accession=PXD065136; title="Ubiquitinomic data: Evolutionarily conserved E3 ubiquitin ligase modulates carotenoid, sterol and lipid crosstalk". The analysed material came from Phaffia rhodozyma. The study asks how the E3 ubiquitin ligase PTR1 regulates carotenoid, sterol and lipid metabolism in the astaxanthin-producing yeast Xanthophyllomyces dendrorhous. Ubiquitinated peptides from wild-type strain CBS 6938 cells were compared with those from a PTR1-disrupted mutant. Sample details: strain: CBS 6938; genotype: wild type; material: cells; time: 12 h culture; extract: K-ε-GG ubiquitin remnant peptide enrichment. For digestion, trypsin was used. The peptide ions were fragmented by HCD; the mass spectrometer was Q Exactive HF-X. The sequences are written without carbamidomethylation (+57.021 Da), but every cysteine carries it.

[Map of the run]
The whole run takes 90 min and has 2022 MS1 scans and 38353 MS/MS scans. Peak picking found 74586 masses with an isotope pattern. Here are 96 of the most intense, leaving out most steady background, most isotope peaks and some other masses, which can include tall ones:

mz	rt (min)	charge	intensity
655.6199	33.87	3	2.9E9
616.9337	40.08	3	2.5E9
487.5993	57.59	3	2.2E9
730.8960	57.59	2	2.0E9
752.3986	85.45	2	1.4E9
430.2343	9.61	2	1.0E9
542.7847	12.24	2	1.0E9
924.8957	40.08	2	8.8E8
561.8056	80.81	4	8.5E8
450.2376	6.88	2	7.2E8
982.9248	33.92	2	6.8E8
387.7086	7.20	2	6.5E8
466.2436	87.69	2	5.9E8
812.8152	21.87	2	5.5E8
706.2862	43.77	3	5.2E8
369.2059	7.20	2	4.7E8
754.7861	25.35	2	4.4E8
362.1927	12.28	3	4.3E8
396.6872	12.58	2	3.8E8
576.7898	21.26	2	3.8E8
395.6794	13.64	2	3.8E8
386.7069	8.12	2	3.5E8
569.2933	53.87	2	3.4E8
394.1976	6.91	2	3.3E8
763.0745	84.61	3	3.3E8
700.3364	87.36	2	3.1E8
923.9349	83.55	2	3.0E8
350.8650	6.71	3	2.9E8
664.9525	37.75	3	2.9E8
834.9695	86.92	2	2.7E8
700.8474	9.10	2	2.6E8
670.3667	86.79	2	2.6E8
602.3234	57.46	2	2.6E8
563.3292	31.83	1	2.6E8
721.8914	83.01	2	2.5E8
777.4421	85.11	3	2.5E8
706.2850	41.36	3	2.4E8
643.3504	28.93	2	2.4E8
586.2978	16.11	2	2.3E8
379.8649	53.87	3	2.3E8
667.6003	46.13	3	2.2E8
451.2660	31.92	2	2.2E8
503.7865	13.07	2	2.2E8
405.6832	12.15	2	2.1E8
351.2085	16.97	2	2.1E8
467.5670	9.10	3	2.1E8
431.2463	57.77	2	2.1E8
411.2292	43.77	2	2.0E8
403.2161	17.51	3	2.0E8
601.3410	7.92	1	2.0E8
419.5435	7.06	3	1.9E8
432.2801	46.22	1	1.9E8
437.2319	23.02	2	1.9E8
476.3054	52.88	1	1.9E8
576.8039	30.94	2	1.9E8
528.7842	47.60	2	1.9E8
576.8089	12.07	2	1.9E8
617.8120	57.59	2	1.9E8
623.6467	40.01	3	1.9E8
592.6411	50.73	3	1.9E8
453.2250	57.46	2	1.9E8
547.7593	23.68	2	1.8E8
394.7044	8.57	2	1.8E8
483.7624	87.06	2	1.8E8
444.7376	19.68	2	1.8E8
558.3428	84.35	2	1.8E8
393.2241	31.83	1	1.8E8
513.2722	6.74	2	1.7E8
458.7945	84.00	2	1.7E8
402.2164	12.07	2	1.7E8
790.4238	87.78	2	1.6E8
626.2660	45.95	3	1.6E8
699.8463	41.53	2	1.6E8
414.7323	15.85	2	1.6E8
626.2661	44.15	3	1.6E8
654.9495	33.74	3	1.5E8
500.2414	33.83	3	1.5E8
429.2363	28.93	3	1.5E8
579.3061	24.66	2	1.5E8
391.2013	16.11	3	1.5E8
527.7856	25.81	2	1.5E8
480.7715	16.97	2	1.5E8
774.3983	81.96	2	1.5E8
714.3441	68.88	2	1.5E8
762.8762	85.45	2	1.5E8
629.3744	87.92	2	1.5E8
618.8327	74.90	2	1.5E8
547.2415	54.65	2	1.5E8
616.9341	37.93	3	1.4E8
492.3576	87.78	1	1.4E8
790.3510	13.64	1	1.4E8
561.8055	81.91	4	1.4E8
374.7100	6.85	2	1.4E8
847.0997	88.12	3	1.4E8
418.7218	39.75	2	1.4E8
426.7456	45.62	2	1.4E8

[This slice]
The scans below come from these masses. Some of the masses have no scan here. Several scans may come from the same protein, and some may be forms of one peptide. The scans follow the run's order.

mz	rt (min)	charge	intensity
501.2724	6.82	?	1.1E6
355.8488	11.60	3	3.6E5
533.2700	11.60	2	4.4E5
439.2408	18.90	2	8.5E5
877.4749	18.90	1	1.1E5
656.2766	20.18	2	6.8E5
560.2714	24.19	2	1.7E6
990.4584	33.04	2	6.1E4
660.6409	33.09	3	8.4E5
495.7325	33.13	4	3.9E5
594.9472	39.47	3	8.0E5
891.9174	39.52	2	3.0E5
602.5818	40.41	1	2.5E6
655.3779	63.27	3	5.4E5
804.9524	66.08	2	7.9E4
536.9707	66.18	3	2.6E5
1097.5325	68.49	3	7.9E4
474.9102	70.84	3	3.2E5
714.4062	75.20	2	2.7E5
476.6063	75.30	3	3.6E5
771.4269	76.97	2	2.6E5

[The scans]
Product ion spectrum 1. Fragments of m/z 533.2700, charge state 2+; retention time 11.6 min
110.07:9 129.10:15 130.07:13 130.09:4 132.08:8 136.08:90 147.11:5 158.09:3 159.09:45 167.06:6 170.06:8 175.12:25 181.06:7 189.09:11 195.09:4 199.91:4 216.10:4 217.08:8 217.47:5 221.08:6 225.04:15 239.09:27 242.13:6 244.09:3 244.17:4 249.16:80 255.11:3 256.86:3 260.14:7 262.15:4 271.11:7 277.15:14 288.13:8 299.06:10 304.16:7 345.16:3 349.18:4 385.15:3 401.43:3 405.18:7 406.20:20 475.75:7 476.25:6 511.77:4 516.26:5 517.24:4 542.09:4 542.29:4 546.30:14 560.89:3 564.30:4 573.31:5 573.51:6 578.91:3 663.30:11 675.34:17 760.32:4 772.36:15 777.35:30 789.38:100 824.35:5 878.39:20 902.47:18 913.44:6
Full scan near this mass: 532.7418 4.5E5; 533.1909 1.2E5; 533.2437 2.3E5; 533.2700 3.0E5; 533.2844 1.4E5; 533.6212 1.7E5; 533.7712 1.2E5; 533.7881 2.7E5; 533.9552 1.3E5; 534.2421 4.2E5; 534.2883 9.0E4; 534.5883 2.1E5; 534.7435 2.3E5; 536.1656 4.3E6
Peak assignments: y1 (175.12), y2 (304.16), y3 (546.30), y4 (675.34), y5 (789.38), y6 (902.47), b2 (277.15), y1-NH3 (158.09), y5-NH3 (772.36), a2 (249.16), internal NE-CO (216.10), internal NE (244.09), imm. Y (136.08)
Rank 1: YLNEK[+114.0429]ER
Confidence: 99%
Source protein: Translation initiation factor eIF2B subunit alpha (A0A0F7ST10, Phaffia rhodozyma)
Apparently also in the isolation window: WTNEQGSSR, 2+, precursor 532.74. Ions: y2 (262.15), b2 (288.13), y3 (349.18), y4 (406.20), y6 (663.30), y7 (777.35), y8 (878.39)

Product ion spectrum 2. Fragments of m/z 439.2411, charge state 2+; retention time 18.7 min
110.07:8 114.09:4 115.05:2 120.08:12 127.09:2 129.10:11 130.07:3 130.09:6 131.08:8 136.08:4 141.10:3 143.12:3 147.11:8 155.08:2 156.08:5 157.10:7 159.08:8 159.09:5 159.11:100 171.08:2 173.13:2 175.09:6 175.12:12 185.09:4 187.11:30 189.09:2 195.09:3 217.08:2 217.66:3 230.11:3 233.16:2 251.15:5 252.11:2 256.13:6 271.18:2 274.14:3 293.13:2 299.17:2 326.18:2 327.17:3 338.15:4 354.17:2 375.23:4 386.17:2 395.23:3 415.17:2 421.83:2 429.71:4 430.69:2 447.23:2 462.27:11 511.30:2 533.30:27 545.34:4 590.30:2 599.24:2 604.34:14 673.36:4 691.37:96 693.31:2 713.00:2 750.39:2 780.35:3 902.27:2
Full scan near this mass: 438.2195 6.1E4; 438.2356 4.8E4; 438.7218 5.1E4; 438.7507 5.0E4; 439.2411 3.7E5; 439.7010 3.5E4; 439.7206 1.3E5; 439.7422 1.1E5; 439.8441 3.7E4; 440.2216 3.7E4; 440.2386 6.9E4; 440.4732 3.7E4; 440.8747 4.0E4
Peak assignments: y1 (175.12), y3 (375.23), y4 (462.27), y5 (533.30), y6 (604.34), y7 (691.37), b2 (187.11), b3 (274.14), y2-NH3 (271.18), y7-H2O (673.36), b3-H2O (256.13), b4-H2O (327.17), a2 (159.11), internal SA-CO (131.08), internal SA (159.08), internal SAA (230.11)
Rank 1: SVSAASSIR
Confidence: 99%
Source protein: Protein involved in Snf1 protein kinase complex assembly (A0A0F7SNU6, Phaffia rhodozyma)

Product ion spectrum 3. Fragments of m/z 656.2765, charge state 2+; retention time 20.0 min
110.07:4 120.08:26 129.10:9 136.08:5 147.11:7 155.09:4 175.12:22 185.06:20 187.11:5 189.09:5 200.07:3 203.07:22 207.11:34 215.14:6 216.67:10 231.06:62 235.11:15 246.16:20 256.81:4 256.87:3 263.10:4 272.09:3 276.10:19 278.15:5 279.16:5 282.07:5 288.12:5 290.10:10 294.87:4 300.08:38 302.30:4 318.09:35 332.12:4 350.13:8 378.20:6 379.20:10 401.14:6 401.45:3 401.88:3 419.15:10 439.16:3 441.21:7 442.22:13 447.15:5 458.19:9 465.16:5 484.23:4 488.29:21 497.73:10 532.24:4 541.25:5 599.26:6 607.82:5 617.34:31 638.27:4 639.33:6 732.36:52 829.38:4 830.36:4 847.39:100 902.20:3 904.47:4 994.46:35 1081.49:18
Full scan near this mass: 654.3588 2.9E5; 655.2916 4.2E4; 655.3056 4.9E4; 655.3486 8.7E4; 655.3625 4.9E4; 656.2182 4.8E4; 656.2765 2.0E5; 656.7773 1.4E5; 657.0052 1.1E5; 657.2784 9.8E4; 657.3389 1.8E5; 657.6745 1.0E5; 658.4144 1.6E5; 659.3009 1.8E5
Peak assignments: y1 (175.12), y2 (246.16), y3 (488.29), y4 (617.34), y5 (732.36), y6 (847.39), y7 (994.46), y7++ (497.73), y8 (1081.49), y8++ (541.25), b2 (231.06), b3 (318.09), b4 (465.16), y6-H2O (829.38), y6-NH3 (830.36), y8-H2O++ (532.24), b3-H2O (300.08), b4-H2O (447.15), a2 (203.07), a3 (290.10), internal SF-CO (207.11), internal SF (235.11), internal FD (263.10), internal DSF-H2O (332.12), internal DSF (350.13), imm. F (120.08)
Rank 1: DDSFDDEK[+114.0429]AR
Confidence: 99%
Source protein: Translation initiation factor eIF2B subunit alpha (A0A0F7ST10, Phaffia rhodozyma)

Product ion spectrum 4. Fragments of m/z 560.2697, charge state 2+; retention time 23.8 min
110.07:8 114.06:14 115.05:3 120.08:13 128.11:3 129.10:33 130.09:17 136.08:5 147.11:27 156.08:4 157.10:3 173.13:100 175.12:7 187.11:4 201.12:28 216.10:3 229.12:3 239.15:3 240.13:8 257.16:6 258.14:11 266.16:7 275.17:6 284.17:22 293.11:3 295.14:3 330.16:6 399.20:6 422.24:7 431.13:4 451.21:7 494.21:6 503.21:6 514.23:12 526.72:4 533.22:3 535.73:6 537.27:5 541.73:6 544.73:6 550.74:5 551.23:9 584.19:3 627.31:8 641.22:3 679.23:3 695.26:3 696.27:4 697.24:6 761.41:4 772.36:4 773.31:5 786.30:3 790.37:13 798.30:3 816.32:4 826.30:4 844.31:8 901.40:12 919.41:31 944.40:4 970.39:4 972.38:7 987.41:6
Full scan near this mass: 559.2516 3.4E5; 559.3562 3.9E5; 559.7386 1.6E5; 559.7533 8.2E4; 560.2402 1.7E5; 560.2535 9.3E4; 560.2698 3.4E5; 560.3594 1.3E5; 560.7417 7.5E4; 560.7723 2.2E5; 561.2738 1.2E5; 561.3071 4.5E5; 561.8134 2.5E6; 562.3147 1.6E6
Peak assignments: y1 (147.11), y2 (284.17), y3 (399.20), y4 (514.23), y5 (627.31), y6 (790.37), y7 (919.41), b2 (201.12), b3 (330.16), y1-H2O (129.10), y1-NH3 (130.09), y2-H2O (266.16), y6-H2O (772.36), y7-H2O (901.40), y7-H2O++ (451.21), a2 (173.13), internal VE (229.12), internal EY (293.11), imm. H (110.07), imm. Y (136.08)
Rank 1: TVEYIDDHK
Confidence: 99%
Source protein: Protein involved in Snf1 protein kinase complex assembly (A0A0F7SNU6, Phaffia rhodozyma)

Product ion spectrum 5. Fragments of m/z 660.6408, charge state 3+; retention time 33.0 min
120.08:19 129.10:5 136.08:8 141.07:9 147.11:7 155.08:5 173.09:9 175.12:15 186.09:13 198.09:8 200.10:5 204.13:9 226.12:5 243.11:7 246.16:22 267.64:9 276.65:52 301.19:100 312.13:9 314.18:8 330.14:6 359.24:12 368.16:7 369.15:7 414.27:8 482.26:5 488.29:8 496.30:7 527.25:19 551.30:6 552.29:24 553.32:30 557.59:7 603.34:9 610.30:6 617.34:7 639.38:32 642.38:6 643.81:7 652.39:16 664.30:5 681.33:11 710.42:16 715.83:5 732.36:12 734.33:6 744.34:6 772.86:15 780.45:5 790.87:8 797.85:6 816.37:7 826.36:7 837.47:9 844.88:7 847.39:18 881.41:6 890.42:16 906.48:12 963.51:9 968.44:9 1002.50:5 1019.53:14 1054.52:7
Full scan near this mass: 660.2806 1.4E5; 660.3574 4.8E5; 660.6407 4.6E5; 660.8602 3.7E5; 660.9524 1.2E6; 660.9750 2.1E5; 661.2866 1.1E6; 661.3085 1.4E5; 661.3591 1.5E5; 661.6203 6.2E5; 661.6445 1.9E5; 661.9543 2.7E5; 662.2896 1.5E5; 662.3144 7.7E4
Compared with scan 3, this peptide measures about 668.36 Da heavier. Shared peaks include that scan's y1, y2, y3, y4, y5 and y6.
Peak assignments: y1 (175.12), y2 (246.16), y3 (488.29), y4 (617.34), y5 (732.36), y6 (847.39), y11++ (734.33), y12++ (790.87), y14++ (890.42), b8-H2O (881.41), b9-H2O (968.44), a2 (173.09), imm. F (120.08)
Rank 1: EAAQIRDDSFDDEK[+114.0429]AR
Confidence: 99%
Source protein: Translation initiation factor eIF2B subunit alpha (A0A0F7ST10, Phaffia rhodozyma)

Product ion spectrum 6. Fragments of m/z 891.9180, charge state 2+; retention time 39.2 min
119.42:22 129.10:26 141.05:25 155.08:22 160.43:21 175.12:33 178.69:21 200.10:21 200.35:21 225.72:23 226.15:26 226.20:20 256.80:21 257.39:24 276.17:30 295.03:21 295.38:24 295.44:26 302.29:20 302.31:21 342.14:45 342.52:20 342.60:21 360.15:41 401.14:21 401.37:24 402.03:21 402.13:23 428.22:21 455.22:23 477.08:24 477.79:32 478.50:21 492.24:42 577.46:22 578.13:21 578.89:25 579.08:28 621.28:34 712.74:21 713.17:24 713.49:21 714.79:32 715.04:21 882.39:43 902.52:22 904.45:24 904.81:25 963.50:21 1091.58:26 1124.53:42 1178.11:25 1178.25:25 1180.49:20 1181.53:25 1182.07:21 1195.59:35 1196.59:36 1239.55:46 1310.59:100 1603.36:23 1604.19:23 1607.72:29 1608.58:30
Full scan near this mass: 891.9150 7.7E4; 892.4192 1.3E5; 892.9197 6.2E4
Peak assignments: y1 (175.12), y2 (276.17), y4 (492.24), y5 (621.28), y7 (882.39), y8 (1124.53), y9 (1239.55), y10 (1310.59), b4 (360.15), y13-NH3 (1607.72), b4-H2O (342.14), b5-H2O (455.22)
Rank 1: GTNSIADK[+114.0429]NFESETR
Confidence: 99%
Source protein: Protein involved in Snf1 protein kinase complex assembly (A0A0F7SNU6, Phaffia rhodozyma)

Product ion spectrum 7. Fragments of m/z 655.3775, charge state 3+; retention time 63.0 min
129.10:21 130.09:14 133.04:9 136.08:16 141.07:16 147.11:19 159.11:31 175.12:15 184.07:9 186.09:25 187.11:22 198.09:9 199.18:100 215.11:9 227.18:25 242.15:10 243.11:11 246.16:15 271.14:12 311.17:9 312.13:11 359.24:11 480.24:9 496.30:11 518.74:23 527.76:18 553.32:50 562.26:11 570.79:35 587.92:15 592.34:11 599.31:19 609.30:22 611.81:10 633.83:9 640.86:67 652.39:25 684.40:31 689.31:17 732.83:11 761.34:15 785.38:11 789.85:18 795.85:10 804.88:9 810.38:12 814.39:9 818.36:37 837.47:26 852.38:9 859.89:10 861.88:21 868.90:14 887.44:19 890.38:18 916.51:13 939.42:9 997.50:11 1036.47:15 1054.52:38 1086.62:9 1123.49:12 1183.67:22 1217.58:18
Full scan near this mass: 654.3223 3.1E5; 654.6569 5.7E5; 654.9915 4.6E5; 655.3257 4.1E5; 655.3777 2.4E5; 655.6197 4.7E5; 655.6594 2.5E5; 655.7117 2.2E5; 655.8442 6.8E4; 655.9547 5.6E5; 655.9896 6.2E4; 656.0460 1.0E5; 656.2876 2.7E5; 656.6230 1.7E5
Peak assignments: y1 (147.11), y8 (916.51), y10 (1086.62), y11 (1183.67), y11++ (592.34), y12++ (640.86), b5 (684.40), y1-H2O (129.10), y1-NH3 (130.09)
Rank 1: LK[+114.0429]QSLPPGLDVQEIGKK
Confidence: 90%
Source protein: Ribosomal protein l38e (A0A0F7SLQ9, Phaffia rhodozyma)
Apparently also in the isolation window: GGAGSGGGSCYGCGQVGHLAR, 3+, precursor 655.62. Ions: y1 (175.12), b3 (186.09), b4 (243.11), y2 (246.16), y3 (359.24), y4 (496.30), y5 (553.32), y6 (652.39), y8 (837.47), y9 (997.50), y10 (1054.52), y11 (1217.58)

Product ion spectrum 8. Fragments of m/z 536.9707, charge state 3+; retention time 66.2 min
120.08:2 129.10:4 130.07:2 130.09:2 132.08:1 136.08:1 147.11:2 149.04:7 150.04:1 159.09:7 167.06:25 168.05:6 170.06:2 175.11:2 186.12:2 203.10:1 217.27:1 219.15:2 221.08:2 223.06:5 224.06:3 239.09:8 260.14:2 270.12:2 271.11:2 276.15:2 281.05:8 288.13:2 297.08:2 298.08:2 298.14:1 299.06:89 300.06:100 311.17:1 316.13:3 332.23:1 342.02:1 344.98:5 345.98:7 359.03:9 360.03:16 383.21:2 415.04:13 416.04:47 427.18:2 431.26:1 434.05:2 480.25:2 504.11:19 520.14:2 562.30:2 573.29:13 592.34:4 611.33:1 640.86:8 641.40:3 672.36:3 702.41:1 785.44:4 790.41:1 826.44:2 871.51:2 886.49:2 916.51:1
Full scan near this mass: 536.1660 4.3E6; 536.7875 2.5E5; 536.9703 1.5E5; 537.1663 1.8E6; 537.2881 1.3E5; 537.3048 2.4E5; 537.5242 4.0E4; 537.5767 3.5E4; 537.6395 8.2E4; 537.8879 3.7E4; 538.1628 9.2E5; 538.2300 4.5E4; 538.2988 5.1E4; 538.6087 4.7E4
Compared with scan 7, this peptide measures about 355.22 Da lighter. Recurring here: that scan's y1, y8, y11++ and y12++.
Peak assignments: y1 (147.11), y3 (332.23), y6 (702.41), y8 (916.51), y11++ (592.34), y12++ (640.86), y1-H2O (129.10), y1-NH3 (130.09), b3-H2O (311.17), b6-H2O (562.30), b8-H2O (790.41)
Rank 1: QSLPPGLDVQEIGKK
Confidence: 90%
Source protein: Ribosomal protein l38e (A0A0F7SLQ9, Phaffia rhodozyma)

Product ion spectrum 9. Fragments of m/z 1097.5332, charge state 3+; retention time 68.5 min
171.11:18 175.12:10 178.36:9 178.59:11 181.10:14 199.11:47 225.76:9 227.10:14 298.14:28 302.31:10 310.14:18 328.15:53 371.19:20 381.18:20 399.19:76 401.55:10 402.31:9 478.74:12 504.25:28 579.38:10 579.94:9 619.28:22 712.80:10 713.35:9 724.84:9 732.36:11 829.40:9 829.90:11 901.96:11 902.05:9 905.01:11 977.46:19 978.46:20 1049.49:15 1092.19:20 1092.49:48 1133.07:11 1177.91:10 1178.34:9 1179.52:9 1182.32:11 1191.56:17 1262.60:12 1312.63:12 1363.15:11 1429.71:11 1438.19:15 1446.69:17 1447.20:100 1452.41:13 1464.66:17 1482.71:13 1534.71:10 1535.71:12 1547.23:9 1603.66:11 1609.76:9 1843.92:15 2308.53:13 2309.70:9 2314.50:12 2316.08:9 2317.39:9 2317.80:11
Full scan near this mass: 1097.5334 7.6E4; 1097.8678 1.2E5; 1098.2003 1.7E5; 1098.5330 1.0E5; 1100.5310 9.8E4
Peak assignments: y1 (175.12), y4 (504.25), y5 (619.28), y5++ (310.14), y6 (732.36), y9 (977.46), y10 (1092.49), y11 (1191.56), y12 (1262.60), y15 (1534.71), y18 (1843.92), y28++ (1446.69), b2 (199.11), b3 (328.15), b4 (399.19), b16++ (829.40), y28-NH3++ (1438.19), b2-H2O (181.10), b4-H2O (381.18), a2 (171.11), a4 (371.19), internal PE (227.10), internal PEA (298.14), b16++ isotope (829.90), y9 isotope (978.46), y15 isotope (1535.71)
Rank 1: TPEAPATTEEPVHSPIVASNAVDSSAIDQSNR
Confidence: 90%
Source protein: Protein involved in Snf1 protein kinase complex assembly (A0A0F7SNU6, Phaffia rhodozyma)

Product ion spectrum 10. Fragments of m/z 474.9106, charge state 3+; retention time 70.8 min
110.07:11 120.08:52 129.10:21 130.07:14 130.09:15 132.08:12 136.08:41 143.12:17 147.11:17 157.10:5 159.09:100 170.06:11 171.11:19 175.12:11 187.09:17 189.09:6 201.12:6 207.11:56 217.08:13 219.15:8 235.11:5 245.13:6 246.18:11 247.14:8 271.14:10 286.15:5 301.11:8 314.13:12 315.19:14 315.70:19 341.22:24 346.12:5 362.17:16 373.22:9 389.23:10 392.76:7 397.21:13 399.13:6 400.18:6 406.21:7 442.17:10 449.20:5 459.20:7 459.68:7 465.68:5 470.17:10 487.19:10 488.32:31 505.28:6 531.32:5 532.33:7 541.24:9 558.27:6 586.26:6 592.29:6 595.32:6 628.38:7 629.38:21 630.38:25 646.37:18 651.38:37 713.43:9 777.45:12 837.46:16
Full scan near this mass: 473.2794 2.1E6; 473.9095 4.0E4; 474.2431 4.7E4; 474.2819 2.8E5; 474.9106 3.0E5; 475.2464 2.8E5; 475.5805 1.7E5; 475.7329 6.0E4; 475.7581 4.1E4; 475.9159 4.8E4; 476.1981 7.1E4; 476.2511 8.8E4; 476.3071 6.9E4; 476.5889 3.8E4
Peak assignments: y1 (147.11), y2 (246.18), y3 (488.32), y4 (651.38), y5 (837.46), b5 (487.19), b6 (586.26), y1-H2O (129.10), y1-NH3 (130.09), a5 (459.20), a6 (558.27), internal GDGA (301.11), internal YK[+114.0429]V (505.28), internal WYK[+114.0429] (592.29), imm. Y (136.08), imm. W (159.09)
Rank 1: WGDGAVWYK[+114.0429]VK
Confidence: 99%
Source protein: DNA-directed RNA polymerase subunit E (A0A0F7SHU8, Phaffia rhodozyma)

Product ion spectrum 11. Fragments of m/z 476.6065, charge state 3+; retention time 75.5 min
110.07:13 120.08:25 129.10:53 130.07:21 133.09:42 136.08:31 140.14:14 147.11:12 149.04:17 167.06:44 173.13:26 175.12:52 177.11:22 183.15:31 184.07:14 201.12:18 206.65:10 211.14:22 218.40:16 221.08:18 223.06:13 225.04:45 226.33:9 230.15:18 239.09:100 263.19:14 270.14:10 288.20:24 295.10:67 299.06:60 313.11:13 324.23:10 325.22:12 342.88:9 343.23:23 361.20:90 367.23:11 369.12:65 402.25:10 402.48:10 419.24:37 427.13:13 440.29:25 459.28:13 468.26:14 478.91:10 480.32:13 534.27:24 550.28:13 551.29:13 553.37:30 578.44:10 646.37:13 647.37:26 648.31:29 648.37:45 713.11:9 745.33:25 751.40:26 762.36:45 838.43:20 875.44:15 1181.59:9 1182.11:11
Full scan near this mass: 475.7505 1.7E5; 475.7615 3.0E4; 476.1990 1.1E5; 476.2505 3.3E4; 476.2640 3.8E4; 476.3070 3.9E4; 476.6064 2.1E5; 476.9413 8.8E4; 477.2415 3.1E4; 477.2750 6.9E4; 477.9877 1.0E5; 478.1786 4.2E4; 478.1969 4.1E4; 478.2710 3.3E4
Peak assignments: y1 (175.12), y2 (288.20), y3 (419.24), y4 (534.27), y5 (648.31), y6 (762.36), y7 (875.44), b2 (230.15), b3 (343.23), b4 (440.29), b5 (553.37), y6-NH3 (745.33), b3-H2O (325.22), internal LPI (324.23)
Rank 1: TKLPILNNDMIR
Confidence: 99%
Source protein: DNA-directed RNA polymerase subunit E (A0A0F7SHU8, Phaffia rhodozyma)

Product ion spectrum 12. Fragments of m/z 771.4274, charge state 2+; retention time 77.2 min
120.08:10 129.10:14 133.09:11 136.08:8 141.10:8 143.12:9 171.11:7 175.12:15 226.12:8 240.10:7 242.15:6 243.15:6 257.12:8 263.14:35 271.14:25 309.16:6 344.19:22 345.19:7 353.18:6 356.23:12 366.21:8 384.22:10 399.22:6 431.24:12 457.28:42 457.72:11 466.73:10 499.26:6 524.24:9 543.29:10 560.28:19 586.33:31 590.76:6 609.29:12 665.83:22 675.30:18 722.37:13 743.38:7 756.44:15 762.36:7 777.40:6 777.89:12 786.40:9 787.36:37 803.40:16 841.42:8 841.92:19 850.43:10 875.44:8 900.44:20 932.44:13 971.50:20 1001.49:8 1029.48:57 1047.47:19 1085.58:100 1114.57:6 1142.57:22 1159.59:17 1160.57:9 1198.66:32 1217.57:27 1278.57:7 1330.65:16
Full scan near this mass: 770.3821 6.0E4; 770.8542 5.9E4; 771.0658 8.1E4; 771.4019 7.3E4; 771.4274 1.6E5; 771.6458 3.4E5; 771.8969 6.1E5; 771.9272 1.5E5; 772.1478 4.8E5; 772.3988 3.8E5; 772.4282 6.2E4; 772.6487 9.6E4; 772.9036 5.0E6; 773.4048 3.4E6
Compared with scan 11, the neutral mass is about 114.04 Da heavier. Shared peaks include scan 11's y1, y6 and y7. Moved by the same mass: scan 11's b2 to 344.19, b3 to 457.28.
Peak assignments: y1 (175.12), y6 (762.36), y7 (875.44), y9 (1085.58), y9++ (543.29), y10 (1198.66), b2 (344.19), b3 (457.28), y8-NH3 (971.50)
Rank 1: TK[+114.0429]LPILNNDMIR
Confidence: 90%
Source protein: DNA-directed RNA polymerase subunit E (A0A0F7SHU8, Phaffia rhodozyma)

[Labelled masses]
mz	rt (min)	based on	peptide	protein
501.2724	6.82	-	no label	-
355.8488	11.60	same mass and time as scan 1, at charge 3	YLNEK[+114.0429]ER	Translation initiation factor eIF2B subunit alpha (A0A0F7ST10)
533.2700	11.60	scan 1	YLNEK[+114.0429]ER	Translation initiation factor eIF2B subunit alpha (A0A0F7ST10)
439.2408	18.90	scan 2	SVSAASSIR	Protein involved in Snf1 protein kinase complex assembly (A0A0F7SNU6)
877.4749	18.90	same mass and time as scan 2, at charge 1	SVSAASSIR	Protein involved in Snf1 protein kinase complex assembly (A0A0F7SNU6)
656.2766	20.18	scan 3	DDSFDDEK[+114.0429]AR	Translation initiation factor eIF2B subunit alpha (A0A0F7ST10)
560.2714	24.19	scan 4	TVEYIDDHK	Protein involved in Snf1 protein kinase complex assembly (A0A0F7SNU6)
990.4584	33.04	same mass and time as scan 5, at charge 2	EAAQIRDDSFDDEK[+114.0429]AR	Translation initiation factor eIF2B subunit alpha (A0A0F7ST10)
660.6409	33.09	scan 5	EAAQIRDDSFDDEK[+114.0429]AR	Translation initiation factor eIF2B subunit alpha (A0A0F7ST10)
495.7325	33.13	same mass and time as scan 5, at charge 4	EAAQIRDDSFDDEK[+114.0429]AR	Translation initiation factor eIF2B subunit alpha (A0A0F7ST10)
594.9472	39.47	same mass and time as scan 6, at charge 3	GTNSIADK[+114.0429]NFESETR	Protein involved in Snf1 protein kinase complex assembly (A0A0F7SNU6)
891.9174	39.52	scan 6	GTNSIADK[+114.0429]NFESETR	Protein involved in Snf1 protein kinase complex assembly (A0A0F7SNU6)
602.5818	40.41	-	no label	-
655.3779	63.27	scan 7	LK[+114.0429]QSLPPGLDVQEIGKK	Ribosomal protein l38e (A0A0F7SLQ9)
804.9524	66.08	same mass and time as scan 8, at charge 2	QSLPPGLDVQEIGKK	Ribosomal protein l38e (A0A0F7SLQ9)
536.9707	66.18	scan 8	QSLPPGLDVQEIGKK	Ribosomal protein l38e (A0A0F7SLQ9)
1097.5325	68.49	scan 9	TPEAPATTEEPVHSPIVASNAVDSSAIDQSNR	Protein involved in Snf1 protein kinase complex assembly (A0A0F7SNU6)
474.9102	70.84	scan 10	WGDGAVWYK[+114.0429]VK	DNA-directed RNA polymerase subunit E (A0A0F7SHU8)
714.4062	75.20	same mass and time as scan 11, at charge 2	TKLPILNNDMIR	DNA-directed RNA polymerase subunit E (A0A0F7SHU8)
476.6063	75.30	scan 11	TKLPILNNDMIR	DNA-directed RNA polymerase subunit E (A0A0F7SHU8)
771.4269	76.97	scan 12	TK[+114.0429]LPILNNDMIR	DNA-directed RNA polymerase subunit E (A0A0F7SHU8)

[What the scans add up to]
- Scans 1, 3 and 5: 3 peptides of Translation initiation factor eIF2B subunit alpha (A0A0F7ST10, Phaffia rhodozyma). These scans cover residues 454-469 and 692-698 of its 947 residues.
- Scans 2, 4, 6 and 9: 4 peptides of Protein involved in Snf1 protein kinase complex assembly (A0A0F7SNU6, Phaffia rhodozyma). These scans cover residues 87-118, 289-312 and 611-619 of its 677 residues.
- Scans 7 and 8: 2 peptides of Ribosomal protein l38e (A0A0F7SLQ9, Phaffia rhodozyma). These scans cover residues 63-79 of its 85 residues.
- Scans 10, 11 and 12: 2 peptides of DNA-directed RNA polymerase subunit E (A0A0F7SHU8, Phaffia rhodozyma). These scans cover residues 61-71 and 150-161 of its 238 residues.